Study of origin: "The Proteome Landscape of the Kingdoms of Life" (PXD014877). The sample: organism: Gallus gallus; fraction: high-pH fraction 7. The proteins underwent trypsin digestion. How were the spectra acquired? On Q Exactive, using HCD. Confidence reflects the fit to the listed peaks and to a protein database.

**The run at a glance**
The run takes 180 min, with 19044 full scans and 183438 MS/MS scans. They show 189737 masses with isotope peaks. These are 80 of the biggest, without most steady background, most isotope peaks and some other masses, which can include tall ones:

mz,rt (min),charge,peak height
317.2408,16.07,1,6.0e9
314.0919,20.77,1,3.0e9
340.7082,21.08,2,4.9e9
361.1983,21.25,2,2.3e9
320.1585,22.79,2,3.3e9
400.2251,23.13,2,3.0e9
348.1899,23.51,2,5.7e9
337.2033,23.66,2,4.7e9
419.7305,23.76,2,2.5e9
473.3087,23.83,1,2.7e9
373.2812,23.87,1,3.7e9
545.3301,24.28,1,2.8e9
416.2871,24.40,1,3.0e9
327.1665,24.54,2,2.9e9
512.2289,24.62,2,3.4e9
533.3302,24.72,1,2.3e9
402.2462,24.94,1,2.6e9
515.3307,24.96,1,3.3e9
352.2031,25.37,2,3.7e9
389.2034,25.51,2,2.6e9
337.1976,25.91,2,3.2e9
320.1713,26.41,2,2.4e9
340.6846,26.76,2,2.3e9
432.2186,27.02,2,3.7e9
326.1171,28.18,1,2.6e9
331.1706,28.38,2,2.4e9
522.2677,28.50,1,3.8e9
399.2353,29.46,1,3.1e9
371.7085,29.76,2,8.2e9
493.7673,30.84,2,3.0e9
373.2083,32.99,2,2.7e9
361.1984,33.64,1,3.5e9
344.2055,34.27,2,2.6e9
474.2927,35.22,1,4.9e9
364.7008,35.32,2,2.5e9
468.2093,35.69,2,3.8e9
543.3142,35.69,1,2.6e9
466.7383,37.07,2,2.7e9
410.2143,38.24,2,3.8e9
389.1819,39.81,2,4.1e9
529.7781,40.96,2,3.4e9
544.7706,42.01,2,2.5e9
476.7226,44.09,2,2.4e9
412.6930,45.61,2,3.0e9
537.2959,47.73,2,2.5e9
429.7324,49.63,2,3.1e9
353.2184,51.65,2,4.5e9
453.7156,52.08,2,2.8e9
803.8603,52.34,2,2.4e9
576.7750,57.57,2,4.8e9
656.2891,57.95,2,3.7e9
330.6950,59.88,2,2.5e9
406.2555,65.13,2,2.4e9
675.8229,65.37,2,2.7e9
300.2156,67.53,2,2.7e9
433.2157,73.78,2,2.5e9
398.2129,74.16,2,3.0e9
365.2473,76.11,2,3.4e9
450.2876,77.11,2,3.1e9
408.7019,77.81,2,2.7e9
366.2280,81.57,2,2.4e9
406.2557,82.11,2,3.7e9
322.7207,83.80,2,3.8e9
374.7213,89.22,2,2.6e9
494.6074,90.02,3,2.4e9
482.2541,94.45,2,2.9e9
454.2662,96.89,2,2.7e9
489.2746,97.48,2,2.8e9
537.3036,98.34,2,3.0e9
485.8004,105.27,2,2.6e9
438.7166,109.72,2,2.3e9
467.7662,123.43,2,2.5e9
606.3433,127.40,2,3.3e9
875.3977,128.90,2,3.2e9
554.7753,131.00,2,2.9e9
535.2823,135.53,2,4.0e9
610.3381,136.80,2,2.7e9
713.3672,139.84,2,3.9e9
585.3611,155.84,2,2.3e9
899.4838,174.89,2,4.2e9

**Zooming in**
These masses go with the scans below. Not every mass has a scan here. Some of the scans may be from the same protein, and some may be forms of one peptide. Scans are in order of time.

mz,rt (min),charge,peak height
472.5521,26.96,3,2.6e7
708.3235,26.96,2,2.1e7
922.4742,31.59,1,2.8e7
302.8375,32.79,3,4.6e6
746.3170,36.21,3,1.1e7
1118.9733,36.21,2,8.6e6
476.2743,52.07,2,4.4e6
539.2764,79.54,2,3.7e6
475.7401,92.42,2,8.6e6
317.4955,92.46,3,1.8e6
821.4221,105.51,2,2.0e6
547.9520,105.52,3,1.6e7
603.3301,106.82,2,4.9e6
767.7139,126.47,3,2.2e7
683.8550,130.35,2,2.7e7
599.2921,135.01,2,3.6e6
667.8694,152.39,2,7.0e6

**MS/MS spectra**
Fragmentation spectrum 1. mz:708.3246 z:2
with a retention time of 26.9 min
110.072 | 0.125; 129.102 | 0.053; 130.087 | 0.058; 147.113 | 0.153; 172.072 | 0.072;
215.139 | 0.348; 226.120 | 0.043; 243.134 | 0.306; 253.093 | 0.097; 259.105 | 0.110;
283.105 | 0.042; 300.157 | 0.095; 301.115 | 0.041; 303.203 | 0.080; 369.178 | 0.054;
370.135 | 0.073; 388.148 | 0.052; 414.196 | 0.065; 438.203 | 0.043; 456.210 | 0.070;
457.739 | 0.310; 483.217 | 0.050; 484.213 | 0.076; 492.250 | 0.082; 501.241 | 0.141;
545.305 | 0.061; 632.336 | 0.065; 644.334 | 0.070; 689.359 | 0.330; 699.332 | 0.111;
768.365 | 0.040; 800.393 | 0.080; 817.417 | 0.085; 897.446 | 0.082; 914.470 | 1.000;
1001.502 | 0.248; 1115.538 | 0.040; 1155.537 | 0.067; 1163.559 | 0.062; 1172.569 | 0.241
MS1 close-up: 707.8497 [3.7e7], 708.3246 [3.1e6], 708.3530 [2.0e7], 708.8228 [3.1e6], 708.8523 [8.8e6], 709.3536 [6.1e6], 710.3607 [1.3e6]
Peak labels:
* 147.113 = y(1)+ +K
* 1163.559 = y(12)+
* 253.093 = b(2)+ +HD
* 129.102 = y(1)-H2O+
* 130.087 = y(1)-NH3+
* 110.072 = imm H
Peptide: HDGAGTSGITDQEK
Match probability: 60%
Protein: CCR4-NOT transcription complex subunit 10 (CNOT10, Q5ZIW2), if the peptide is right

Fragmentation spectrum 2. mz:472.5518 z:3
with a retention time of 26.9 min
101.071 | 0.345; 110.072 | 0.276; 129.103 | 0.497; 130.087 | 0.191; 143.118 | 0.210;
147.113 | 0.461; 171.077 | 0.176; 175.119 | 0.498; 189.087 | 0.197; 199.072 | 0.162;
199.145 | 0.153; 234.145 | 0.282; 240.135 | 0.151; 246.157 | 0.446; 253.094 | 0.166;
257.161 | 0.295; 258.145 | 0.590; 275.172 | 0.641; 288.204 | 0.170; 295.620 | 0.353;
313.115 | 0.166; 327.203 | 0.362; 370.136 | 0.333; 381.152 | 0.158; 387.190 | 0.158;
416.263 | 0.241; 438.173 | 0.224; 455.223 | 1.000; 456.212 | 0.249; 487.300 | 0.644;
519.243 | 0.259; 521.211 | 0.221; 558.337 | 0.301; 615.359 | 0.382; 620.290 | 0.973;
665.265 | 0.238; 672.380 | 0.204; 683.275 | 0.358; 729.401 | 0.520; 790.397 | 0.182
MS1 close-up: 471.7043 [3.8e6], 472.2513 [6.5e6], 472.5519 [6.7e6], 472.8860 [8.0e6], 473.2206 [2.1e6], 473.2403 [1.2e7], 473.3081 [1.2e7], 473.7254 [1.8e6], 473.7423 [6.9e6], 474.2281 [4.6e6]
Peak labels:
* 147.113 = y(1)+ +K
* 519.243 = y(4)+ +DQE
* 620.290 = y(5)+ +T
* 790.397 = y(7)+ +GI
* 253.094 = b(2)+ +HD
* 381.152 = b(4)+ +GA
* 438.173 = b(5)+ +G
* 683.275 = b(8)+ +TSG
* 129.103 = y(1)-H2O+
* 130.087 = y(1)-NH3+
* 258.145 = y(2)-H2O+
* 387.190 = y(3)-NH3+
* 521.211 = b(6)-H2O+
* 665.265 = b(8)-H2O+
* 101.071 = imm Q
* 110.072 = imm H
Peptide: HDGAGTSGITDQEK
Match probability: 98%
Protein: CCR4-NOT transcription complex subunit 10 (CNOT10, Q5ZIW2)

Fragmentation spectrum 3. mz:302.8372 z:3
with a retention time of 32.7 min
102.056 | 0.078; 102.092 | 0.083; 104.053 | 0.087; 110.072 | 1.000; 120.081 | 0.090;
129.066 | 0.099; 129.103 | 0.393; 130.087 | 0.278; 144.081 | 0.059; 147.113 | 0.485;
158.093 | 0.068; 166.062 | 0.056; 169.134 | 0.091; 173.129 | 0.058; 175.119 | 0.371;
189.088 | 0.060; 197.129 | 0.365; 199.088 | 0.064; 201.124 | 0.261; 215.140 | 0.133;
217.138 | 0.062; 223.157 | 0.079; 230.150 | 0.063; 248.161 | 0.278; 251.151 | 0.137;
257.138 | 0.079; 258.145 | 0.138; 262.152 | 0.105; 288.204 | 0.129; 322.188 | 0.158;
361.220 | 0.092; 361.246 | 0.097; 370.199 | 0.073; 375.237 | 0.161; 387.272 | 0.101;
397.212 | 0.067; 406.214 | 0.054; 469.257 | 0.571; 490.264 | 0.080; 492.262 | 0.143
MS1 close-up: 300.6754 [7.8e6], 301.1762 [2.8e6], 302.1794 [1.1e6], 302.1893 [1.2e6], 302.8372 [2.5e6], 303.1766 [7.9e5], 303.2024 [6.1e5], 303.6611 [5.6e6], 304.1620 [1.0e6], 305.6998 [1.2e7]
Peak labels:
* 147.113 = y(1)+ +K
* 406.214 = y(3)+ +MQ
* 397.212 = y(6)++ +HLH
* 251.151 = b(2)+ +LH
* 129.103 = y(1)-H2O+
* 130.087 = y(1)-NH3+
* 258.145 = y(2)-NH3+
* 223.157 = a(2)+
* 104.053 = imm M
* 110.072 = imm H
Peptide: LHLHMQK
Match probability: 95%
Protein: Zinc finger protein 277 (ZNF277, A0A8V0XAA2)

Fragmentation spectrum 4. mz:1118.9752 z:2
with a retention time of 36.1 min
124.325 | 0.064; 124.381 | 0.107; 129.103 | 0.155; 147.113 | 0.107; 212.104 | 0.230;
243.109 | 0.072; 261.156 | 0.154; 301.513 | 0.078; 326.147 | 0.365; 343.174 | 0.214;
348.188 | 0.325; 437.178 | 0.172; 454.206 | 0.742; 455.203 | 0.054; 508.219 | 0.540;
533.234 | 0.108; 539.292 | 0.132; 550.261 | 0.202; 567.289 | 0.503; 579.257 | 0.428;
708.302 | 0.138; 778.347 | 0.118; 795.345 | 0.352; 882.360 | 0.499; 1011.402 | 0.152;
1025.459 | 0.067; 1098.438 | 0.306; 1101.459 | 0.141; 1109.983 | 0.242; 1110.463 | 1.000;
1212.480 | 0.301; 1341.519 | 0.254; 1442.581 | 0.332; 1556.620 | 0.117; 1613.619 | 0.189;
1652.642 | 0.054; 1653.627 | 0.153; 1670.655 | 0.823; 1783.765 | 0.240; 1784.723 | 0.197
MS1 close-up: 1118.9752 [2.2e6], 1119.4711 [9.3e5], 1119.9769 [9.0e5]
Peak labels:
* 147.113 = y(1)+ +K
* 261.156 = y(2)+ +N
* 348.188 = y(3)+ +S
* 508.219 = y(4)+ +C(+57.02)
* 579.257 = y(5)+ +A
* 708.302 = y(6)+ +E
* 882.360 = y(8)+ +SS
* 1011.402 = y(9)+ +E
* 1098.438 = y(10)+ +S
* 1212.480 = y(11)+ +N
* 1341.519 = y(12)+ +E
* 1442.581 = y(13)+ +T
* 1556.620 = y(14)+ +N
* 1613.619 = y(15)+ +G
* 1670.655 = y(16)+ +G
* 1783.765 = y(17)+ +L
* 212.104 = b(2)+ +PN
* 326.147 = b(3)+ +N
* 454.206 = b(4)+ +Q
* 567.289 = b(5)+ +L
* 1025.459 = b(10)+
* 129.103 = y(1)-H2O+
* 1652.642 = y(16)-H2O+
* 1653.627 = y(16)-NH3+
* 437.178 = b(4)-NH3+
* 550.261 = b(5)-NH3+
* 778.347 = b(8)-NH3+
* 539.292 = a(5)+
* 1109.983 = precursor-H2O++
* 1110.463 = precursor-NH3++
* 243.109 = internal-NQ
Peptide: PNNQLGGNTENSESSEAC(+57.02)SNK
Match probability: 99%
Protein: CCR4-NOT transcription complex subunit 10 (CNOT10, Q5ZIW2)

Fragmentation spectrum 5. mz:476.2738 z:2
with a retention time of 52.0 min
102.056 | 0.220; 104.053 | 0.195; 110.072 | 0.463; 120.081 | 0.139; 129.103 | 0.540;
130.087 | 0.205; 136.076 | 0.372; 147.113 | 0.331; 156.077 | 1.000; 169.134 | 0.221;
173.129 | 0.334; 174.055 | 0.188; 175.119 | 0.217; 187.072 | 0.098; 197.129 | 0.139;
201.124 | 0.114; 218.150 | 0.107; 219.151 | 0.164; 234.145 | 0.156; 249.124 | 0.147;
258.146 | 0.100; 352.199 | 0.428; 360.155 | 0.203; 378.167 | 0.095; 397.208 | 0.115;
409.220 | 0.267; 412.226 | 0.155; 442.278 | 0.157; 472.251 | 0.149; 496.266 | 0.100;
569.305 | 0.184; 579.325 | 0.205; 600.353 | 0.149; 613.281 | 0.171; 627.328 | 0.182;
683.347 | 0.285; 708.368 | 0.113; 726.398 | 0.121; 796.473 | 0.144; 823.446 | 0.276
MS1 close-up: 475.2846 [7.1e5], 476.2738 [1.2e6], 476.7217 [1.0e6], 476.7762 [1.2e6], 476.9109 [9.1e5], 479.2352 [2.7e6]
Peak labels:
* 156.077 = y(1)+ +H
* 352.199 = y(3)+ +PV
* 627.328 = y(5)+ +FQ
* 726.398 = y(6)+ +V
* 823.446 = y(7)+ +P
* 412.226 = y(7)++
* 600.353 = b(5)+
* 796.473 = b(7)+ +PV
* 569.305 = internal-PVFQP
* 110.072 = imm H
* 120.081 = imm F
Peptide: KPVFQPVH
Match probability: 99%
Protein: CCR4-NOT transcription complex subunit 10 (CNOT10, Q5ZIW2)

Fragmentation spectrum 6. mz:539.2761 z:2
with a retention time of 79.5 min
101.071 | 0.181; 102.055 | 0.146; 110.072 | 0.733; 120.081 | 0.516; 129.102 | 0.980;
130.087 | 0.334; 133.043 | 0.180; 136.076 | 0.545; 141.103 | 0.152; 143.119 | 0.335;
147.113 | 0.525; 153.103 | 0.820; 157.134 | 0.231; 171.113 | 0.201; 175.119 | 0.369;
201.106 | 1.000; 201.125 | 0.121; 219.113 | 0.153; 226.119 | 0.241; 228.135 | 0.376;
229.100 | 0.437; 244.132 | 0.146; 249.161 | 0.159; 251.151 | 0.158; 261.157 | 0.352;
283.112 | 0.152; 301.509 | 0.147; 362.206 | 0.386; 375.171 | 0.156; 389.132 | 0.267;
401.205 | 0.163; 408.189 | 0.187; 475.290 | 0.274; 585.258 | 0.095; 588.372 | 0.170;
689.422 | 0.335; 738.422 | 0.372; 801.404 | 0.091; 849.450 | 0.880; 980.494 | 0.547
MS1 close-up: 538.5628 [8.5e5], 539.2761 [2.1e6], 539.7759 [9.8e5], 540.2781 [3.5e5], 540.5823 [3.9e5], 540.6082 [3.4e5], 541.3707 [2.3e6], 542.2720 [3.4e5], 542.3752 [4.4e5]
Peak labels:
* 147.113 = y(1)+ +K
* 261.157 = y(2)+ +N
* 362.206 = y(3)+ +T
* 475.290 = y(4)+ +L
* 588.372 = y(5)+ +L
* 689.422 = y(6)+ +T
* 849.450 = y(7)+ +C(+57.02)
* 980.494 = y(8)+ +M
* 229.100 = b(2)+ +PM
* 389.132 = b(3)+ +C(+57.02)
* 129.102 = y(1)-H2O+
* 130.087 = y(1)-NH3+
* 244.132 = y(2)-NH3+
* 585.258 = b(5)-H2O+
* 201.106 = a(2)+
* 375.171 = internal-C(+57.02)TL
* 133.043 = imm C(cam)
Peptide: PMC(+57.02)TLLTNK
Match probability: 99%
Protein: CCR4-NOT transcription complex subunit 10 (CNOT10, Q5ZIW2)

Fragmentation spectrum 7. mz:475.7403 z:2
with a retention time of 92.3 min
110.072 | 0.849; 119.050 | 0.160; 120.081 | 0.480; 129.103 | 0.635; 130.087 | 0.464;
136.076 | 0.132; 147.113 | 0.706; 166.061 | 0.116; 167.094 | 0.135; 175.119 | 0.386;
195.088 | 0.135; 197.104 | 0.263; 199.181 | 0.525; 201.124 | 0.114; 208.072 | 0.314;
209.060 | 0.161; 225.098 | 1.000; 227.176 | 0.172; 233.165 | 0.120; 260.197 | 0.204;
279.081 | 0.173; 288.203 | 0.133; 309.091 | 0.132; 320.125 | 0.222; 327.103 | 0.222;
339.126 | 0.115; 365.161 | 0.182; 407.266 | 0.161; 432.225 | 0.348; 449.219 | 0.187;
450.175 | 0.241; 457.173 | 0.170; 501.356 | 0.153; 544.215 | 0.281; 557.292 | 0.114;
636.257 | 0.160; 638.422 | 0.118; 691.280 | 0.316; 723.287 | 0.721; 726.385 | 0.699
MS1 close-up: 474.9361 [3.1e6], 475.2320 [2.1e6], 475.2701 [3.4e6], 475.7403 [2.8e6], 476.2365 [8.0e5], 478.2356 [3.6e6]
Peak labels:
* 147.113 = y(1)+ +K
* 260.197 = y(2)+ +L
* 407.266 = y(3)+ +F
* 726.385 = y(6)+ +GFD
* 432.225 = y(7)++ +H
* 225.098 = b(2)+ +SH
* 544.215 = b(5)+ +GFD
* 691.280 = b(6)+ +F
* 129.103 = y(1)-H2O+
* 130.087 = y(1)-NH3+
* 197.104 = a(2)+
* 167.094 = internal-HG-CO
* 195.088 = internal-HG
* 320.125 = internal-GFD
* 110.072 = imm H
* 120.081 = imm F
Peptide: SHGFDFLK
Match probability: 99%
Protein: Zinc finger protein 277 (ZNF277, A0A8V0XAA2)

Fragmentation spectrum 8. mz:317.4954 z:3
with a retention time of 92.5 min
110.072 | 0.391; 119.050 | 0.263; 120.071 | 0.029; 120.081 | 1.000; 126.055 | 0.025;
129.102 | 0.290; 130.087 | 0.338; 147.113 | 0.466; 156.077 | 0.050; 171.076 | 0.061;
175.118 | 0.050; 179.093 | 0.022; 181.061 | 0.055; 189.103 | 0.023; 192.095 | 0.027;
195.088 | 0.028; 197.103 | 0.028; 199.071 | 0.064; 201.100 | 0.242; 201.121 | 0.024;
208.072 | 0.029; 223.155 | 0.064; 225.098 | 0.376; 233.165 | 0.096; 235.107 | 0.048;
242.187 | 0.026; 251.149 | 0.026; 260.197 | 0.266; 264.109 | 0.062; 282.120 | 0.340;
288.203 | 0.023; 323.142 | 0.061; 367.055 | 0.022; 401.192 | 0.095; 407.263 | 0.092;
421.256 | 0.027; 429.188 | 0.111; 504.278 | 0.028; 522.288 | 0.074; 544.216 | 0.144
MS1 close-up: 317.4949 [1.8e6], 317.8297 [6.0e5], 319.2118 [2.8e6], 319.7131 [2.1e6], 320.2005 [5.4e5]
The same neutral mass as scan 7, in a different charge state and at about the same time. The peaks in common include scan 7's b(2)+, b(5)+, y(1)+, y(2)+ and y(3)+.
Peak labels:
* 147.113 = y(1)+ +K
* 260.197 = y(2)+ +L
* 407.263 = y(3)+ +F
* 522.288 = y(4)+ +D
* 225.098 = b(2)+ +SH
* 282.120 = b(3)+ +G
* 429.188 = b(4)+ +F
* 544.216 = b(5)+ +D
* 129.102 = y(1)-H2O+
* 130.087 = y(1)-NH3+
* 242.187 = y(2)-H2O+
* 504.278 = y(4)-H2O+
* 264.109 = b(3)-H2O+
* 197.103 = a(2)+
* 401.192 = a(4)+
* 195.088 = internal-HG
* 110.072 = imm H
* 120.081 = imm F
Peptide: SHGFDFLK
Match probability: 99%
Protein: Zinc finger protein 277 (ZNF277, A0A8V0XAA2)

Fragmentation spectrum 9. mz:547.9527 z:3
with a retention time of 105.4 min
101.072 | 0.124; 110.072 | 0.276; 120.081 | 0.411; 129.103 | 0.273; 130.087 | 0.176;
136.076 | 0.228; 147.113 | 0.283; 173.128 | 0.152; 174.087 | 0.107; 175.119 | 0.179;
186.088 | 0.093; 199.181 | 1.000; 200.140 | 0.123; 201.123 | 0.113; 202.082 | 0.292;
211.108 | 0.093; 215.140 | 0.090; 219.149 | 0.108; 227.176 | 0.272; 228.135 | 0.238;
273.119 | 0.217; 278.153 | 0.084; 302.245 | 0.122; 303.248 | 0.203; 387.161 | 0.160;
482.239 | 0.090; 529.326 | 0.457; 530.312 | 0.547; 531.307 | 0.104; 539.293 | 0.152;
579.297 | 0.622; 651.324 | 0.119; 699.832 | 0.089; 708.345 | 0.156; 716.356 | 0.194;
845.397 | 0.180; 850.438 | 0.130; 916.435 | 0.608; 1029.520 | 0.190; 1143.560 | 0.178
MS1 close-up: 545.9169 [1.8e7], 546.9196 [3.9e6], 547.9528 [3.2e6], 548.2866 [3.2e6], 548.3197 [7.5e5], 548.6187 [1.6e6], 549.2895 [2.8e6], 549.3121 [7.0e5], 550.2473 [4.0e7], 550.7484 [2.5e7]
Peak labels:
* 147.113 = y(1)+ +K
* 278.153 = y(2)+ +M
* 482.239 = y(4)+ +GF
* 579.297 = y(5)+ +P
* 716.356 = y(6)+ +H
* 845.397 = y(7)+ +E
* 916.435 = y(8)+ +A
* 1029.520 = y(9)+ +I
* 1143.560 = y(10)+ +N
* 651.324 = y(12)++ +SA
* 708.345 = y(13)++ +N
* 227.176 = b(2)+ +LL
* 129.103 = y(1)-H2O+
* 130.087 = y(1)-NH3+
* 699.832 = y(13)-NH3++
* 199.181 = a(2)+
* 174.087 = internal-NS-CO
* 186.088 = internal-AN
* 200.140 = internal-LN-CO
* 202.082 = internal-NS
* 228.135 = internal-LN
* 273.119 = internal-NSA
* 387.161 = internal-NSAN
* 110.072 = imm H
* 120.081 = imm F
Peptide: LLNSANIAEHPGFMK
Match probability: 99%
Protein: CCR4-NOT transcription complex subunit 10 (CNOT10, Q5ZIW2)

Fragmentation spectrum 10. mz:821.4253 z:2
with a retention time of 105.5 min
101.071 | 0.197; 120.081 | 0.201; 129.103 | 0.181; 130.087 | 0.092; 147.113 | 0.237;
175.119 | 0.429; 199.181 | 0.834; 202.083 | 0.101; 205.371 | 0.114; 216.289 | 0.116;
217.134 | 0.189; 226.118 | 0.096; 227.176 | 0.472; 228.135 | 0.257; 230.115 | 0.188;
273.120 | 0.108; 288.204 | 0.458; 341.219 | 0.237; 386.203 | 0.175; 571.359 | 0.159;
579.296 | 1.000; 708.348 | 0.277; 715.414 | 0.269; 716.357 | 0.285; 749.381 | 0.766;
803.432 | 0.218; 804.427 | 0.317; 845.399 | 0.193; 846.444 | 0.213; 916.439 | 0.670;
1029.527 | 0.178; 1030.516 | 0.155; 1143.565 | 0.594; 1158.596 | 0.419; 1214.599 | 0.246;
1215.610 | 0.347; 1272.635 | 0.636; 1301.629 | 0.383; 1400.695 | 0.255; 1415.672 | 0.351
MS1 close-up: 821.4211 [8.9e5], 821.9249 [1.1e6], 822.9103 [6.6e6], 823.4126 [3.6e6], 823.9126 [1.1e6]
The same neutral mass as scan 9, in a different charge state and at about the same time. Shared peaks include scan 9's y(1)+, y(5)+, y(6)+, y(7)+, y(8)+, y(9)+, y(10)+ and y(13)++.
Peak labels:
* 147.113 = y(1)+ +K
* 579.296 = y(5)+
* 716.357 = y(6)+ +H
* 845.399 = y(7)+ +E
* 916.439 = y(8)+ +A
* 1029.527 = y(9)+ +I
* 1143.565 = y(10)+ +N
* 1214.599 = y(11)+ +A
* 1301.629 = y(12)+ +S
* 1415.672 = y(13)+ +N
* 708.348 = y(13)++
* 227.176 = b(2)+ +LL
* 341.219 = b(3)+ +N
* 129.103 = y(1)-H2O+
* 130.087 = y(1)-NH3+
* 199.181 = a(2)+
* 202.083 = internal-NS
* 228.135 = internal-LN
* 273.120 = internal-NSA
* 386.203 = internal-LNSA
* 120.081 = imm F
* 1215.610 = y(11)+ M+1
Peptide: LLNSANIAEHPGFMK
Match probability: 99%
Protein: CCR4-NOT transcription complex subunit 10 (CNOT10, Q5ZIW2)

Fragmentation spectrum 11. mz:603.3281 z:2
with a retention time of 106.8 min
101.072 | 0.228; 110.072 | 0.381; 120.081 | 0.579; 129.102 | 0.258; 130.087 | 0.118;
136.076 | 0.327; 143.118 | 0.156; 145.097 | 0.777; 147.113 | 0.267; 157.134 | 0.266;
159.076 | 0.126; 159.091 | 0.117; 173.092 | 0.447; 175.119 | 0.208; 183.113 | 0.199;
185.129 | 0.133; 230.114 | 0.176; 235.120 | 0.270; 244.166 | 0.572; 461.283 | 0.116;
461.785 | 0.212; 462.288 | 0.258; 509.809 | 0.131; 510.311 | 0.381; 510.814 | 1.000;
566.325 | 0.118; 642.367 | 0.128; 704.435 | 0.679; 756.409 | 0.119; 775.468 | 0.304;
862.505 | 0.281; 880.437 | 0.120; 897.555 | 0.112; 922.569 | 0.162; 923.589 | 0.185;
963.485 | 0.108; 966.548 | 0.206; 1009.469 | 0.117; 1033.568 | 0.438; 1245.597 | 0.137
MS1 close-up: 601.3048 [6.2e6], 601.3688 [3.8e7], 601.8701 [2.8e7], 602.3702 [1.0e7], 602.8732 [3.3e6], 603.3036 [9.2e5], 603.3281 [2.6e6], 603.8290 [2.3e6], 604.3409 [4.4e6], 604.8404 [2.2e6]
Peak labels:
* 147.113 = y(1)+ +K
* 704.435 = y(6)+
* 775.468 = y(7)+ +A
* 862.505 = y(8)+ +S
* 1033.568 = y(10)+ +GN
* 173.092 = b(2)+ +TA
* 230.114 = b(3)+ +G
* 129.102 = y(1)-H2O+
* 130.087 = y(1)-NH3+
* 145.097 = a(2)+
* 120.081 = imm F
Peptide: TAGNSAPSLFLK
Match probability: 99%
Protein: CCR4-NOT transcription complex subunit 10 (CNOT10, Q5ZIW2)

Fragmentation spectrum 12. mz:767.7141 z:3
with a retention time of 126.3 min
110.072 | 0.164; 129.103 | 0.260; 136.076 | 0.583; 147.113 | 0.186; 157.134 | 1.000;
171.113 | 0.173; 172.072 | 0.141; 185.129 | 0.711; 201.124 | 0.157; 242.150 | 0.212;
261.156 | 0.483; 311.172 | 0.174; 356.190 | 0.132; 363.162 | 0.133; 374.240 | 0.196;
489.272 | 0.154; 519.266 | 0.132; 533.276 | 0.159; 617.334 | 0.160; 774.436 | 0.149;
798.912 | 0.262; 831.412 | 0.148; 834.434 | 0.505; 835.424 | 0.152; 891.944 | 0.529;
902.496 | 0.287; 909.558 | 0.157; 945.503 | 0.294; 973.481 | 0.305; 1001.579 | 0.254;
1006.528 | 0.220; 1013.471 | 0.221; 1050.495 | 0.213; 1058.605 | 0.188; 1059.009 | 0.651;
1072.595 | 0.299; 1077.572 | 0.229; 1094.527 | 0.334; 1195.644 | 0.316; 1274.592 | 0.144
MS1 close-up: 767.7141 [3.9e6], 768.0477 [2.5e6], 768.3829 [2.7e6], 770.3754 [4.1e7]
Peak labels:
* 147.113 = y(1)+ +K
* 261.156 = y(2)+ +N
* 374.240 = y(3)+ +I
* 489.272 = y(4)+ +D
* 617.334 = y(5)+ +Q
* 945.503 = y(8)+ +NTL
* 1195.644 = y(10)+ +HL
* 798.912 = y(13)++ +C(+57.02)LQ
* 834.434 = y(14)++ +A
* 891.944 = y(15)++ +D
* 973.481 = y(16)++ +Y
* 1059.009 = y(18)++ +GN
* 1094.527 = y(19)++ +A
* 185.129 = b(2)+ +LA
* 242.150 = b(3)+ +G
* 356.190 = b(4)+ +N
* 129.103 = y(1)-H2O+
* 1050.495 = y(18)-NH3++
* 157.134 = a(2)+
* 172.072 = internal-GN
* 110.072 = imm H
* 136.076 = imm Y
Peptide: LAGNYDAC(+57.02)LQHLNTLQDINK
Match probability: 99%
Protein: CCR4-NOT transcription complex subunit 10 (CNOT10, Q5ZIW2)

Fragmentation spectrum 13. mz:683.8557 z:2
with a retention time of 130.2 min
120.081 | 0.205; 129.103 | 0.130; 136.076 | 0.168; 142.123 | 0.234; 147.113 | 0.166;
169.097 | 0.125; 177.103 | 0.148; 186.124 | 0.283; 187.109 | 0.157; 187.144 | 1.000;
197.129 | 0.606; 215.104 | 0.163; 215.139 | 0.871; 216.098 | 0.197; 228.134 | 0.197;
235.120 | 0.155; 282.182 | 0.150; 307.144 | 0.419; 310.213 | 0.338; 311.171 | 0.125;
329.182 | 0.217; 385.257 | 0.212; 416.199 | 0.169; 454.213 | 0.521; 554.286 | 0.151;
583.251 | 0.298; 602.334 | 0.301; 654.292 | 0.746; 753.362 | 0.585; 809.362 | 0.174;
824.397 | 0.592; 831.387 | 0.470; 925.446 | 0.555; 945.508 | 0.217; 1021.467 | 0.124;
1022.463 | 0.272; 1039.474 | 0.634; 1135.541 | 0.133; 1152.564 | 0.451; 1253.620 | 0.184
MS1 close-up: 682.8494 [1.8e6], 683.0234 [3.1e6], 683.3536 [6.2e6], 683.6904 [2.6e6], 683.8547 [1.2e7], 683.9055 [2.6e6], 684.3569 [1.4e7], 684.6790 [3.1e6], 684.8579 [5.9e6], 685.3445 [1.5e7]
Peak labels:
* 147.113 = y(1)+ +K
* 307.144 = y(2)+ +C(+57.02)
* 454.213 = y(3)+ +F
* 583.251 = y(4)+ +E
* 654.292 = y(5)+ +A
* 753.362 = y(6)+ +V
* 824.397 = y(7)+ +A
* 925.446 = y(8)+ +T
* 1152.564 = y(10)+ +LN
* 1253.620 = y(11)+ +T
* 215.139 = b(2)+ +IT
* 129.103 = y(1)-H2O+
* 1022.463 = y(9)-NH3+
* 1135.541 = y(10)-NH3+
* 197.129 = b(2)-H2O+
* 310.213 = b(3)-H2O+
* 187.144 = a(2)+
* 216.098 = internal-NT
* 228.134 = internal-LN
* 311.171 = internal-TLN-H2O
* 329.182 = internal-TLN
* 120.081 = imm F
Peptide: ITLNTAVAEFC(+57.02)K
Match probability: 99%
Protein: CCR4-NOT transcription complex subunit 10 (CNOT10, Q5ZIW2)

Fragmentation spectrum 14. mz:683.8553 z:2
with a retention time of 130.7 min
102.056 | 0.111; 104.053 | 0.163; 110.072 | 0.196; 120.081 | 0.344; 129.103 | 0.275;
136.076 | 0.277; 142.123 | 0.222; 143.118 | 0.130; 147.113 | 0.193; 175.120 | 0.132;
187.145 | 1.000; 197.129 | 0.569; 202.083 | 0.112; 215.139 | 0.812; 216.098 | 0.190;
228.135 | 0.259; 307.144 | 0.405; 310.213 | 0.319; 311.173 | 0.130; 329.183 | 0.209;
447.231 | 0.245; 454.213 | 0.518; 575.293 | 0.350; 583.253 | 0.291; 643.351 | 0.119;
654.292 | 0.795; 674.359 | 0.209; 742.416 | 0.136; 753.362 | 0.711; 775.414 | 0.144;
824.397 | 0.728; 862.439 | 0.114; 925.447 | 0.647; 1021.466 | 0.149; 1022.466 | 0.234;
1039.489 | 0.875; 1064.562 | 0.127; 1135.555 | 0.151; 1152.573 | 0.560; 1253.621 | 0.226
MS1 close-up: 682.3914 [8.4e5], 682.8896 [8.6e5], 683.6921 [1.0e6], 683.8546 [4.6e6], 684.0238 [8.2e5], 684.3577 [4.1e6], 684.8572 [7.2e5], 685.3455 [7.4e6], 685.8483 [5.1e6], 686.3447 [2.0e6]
Same precursor as scan 13. Shared peaks include scan 13's y(3)+, y(4)+, y(5)+, y(6)+, y(7)+, y(8)+, y(10)+ and y(11)+.
Peak labels:
* 147.113 = y(1)+ +K
* 307.144 = y(2)+ +C(+57.02)
* 454.213 = y(3)+ +F
* 583.253 = y(4)+ +E
* 654.292 = y(5)+ +A
* 753.362 = y(6)+ +V
* 824.397 = y(7)+ +A
* 925.447 = y(8)+ +T
* 1039.489 = y(9)+ +N
* 1152.573 = y(10)+ +L
* 1253.621 = y(11)+ +T
* 215.139 = b(2)+ +IT
* 129.103 = y(1)-H2O+
* 1022.466 = y(9)-NH3+
* 1135.555 = y(10)-NH3+
* 197.129 = b(2)-H2O+
* 310.213 = b(3)-H2O+
* 187.145 = a(2)+
* 216.098 = internal-NT
* 228.135 = internal-LN
* 311.173 = internal-TLN-H2O
* 329.183 = internal-TLN
* 102.056 = imm E
* 120.081 = imm F
Peptide: ITLNTAVAEFC(+57.02)K
Match probability: 99%
Protein: CCR4-NOT transcription complex subunit 10 (CNOT10, Q5ZIW2)
Apparently also in the isolation window: MPTTVLVLESNSTVQGTNR (3+), giving y(1)+ 175.120, y(4)+ 447.231, y(5)+ 575.293, b(6)+ 643.351, y(6)+ 674.359, b(7)+ 742.416, y(8)+ 862.439

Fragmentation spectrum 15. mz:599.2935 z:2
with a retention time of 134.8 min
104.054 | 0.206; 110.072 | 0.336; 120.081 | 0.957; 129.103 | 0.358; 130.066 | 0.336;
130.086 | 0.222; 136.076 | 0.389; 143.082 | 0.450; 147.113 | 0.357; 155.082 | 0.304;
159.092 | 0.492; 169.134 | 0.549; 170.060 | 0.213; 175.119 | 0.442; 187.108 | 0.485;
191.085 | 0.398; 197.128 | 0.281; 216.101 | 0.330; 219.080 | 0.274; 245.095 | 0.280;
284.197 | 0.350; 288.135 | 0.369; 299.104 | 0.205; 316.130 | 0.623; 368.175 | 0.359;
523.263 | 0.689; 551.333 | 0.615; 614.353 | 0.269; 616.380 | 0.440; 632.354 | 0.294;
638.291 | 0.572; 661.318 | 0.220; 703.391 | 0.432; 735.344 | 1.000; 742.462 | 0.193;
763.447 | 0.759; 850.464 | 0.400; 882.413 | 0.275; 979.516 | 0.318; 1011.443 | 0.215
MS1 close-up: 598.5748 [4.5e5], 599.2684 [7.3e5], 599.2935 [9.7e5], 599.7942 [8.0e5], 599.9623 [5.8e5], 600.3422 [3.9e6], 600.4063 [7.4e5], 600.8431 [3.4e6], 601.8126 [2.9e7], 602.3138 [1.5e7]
Peak labels:
* 175.119 = y(1)+ +R
* 632.354 = y(5)+
* 703.391 = y(6)+ +A
* 850.464 = y(7)+ +F
* 979.516 = y(8)+ +E
* 219.080 = b(2)+ +SM
* 191.085 = a(2)+
* 104.054 = imm M
* 120.081 = imm F
Peptide: SMEFAAIC(+57.02)LR
Match probability: 99%
Protein: CCR4-NOT transcription complex subunit 10 (CNOT10, Q5ZIW2)

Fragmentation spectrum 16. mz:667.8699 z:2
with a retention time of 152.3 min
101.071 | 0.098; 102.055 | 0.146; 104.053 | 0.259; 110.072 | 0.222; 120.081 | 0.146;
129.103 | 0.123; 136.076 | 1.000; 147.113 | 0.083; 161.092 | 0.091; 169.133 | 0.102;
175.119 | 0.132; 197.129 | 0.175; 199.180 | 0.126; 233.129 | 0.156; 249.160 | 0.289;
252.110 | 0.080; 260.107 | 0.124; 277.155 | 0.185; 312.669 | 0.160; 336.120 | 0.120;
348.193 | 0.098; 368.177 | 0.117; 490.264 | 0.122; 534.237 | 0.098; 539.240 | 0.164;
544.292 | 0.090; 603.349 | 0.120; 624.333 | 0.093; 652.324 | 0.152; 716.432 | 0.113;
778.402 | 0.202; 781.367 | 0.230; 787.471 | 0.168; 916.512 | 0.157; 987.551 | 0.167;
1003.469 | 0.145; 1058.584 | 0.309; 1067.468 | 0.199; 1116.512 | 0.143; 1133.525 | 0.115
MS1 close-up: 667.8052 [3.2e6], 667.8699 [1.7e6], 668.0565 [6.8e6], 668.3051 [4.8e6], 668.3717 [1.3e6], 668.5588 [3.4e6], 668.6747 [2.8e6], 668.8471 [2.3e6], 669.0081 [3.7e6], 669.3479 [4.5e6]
Peak labels:
* 175.119 = y(1)+ +R
* 490.264 = y(4)+ +SLD
* 603.349 = y(5)+ +I
* 716.432 = y(6)+ +L
* 787.471 = y(7)+ +A
* 916.512 = y(8)+ +E
* 987.551 = y(9)+ +A
* 1058.584 = y(10)+ +A
* 277.155 = b(2)+ +LY
* 348.193 = b(3)+ +A
* 249.160 = a(2)+
* 102.055 = imm E
* 136.076 = imm Y
Peptide: LYAAEALISLDR
Match probability: 99%
Protein: CCR4-NOT transcription complex subunit 10 (CNOT10, Q5ZIW2)

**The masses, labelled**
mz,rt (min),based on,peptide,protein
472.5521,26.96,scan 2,HDGAGTSGITDQEK,CNOT10
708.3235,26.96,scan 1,HDGAGTSGITDQEK (uncertain),"CNOT10, if the peptide is right"
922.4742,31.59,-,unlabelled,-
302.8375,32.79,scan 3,LHLHMQK,ZNF277
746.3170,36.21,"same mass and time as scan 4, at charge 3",PNNQLGGNTENSESSEAC(+57.02)SNK,CNOT10
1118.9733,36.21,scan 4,PNNQLGGNTENSESSEAC(+57.02)SNK,CNOT10
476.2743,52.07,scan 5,KPVFQPVH,CNOT10
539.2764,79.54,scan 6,PMC(+57.02)TLLTNK,CNOT10
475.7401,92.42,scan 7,SHGFDFLK,ZNF277
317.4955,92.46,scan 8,SHGFDFLK,ZNF277
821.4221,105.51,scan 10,LLNSANIAEHPGFMK,CNOT10
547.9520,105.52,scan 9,LLNSANIAEHPGFMK,CNOT10
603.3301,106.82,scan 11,TAGNSAPSLFLK,CNOT10
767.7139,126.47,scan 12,LAGNYDAC(+57.02)LQHLNTLQDINK,CNOT10
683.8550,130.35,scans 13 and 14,ITLNTAVAEFC(+57.02)K,CNOT10
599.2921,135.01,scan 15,SMEFAAIC(+57.02)LR,CNOT10
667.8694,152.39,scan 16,LYAAEALISLDR,CNOT10

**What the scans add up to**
- Scans 2, 4, 5, 6, 9, 10, 11, 12, 13, 14, 15 and 16: 10 peptides of CCR4-NOT transcription complex subunit 10 (CNOT10, Q5ZIW2). These scans cover residues 14-27, 38-57, 62-73, 245-256, 272-286, 345-353, 457-466, 487-507, 575-586 and 721-728 of its 744 residues. Scan 1 may belong here too.
- Scans 3, 7 and 8: 2 peptides of Zinc finger protein 277 (ZNF277, A0A8V0XAA2). These scans cover residues 301-315 of its 442 residues.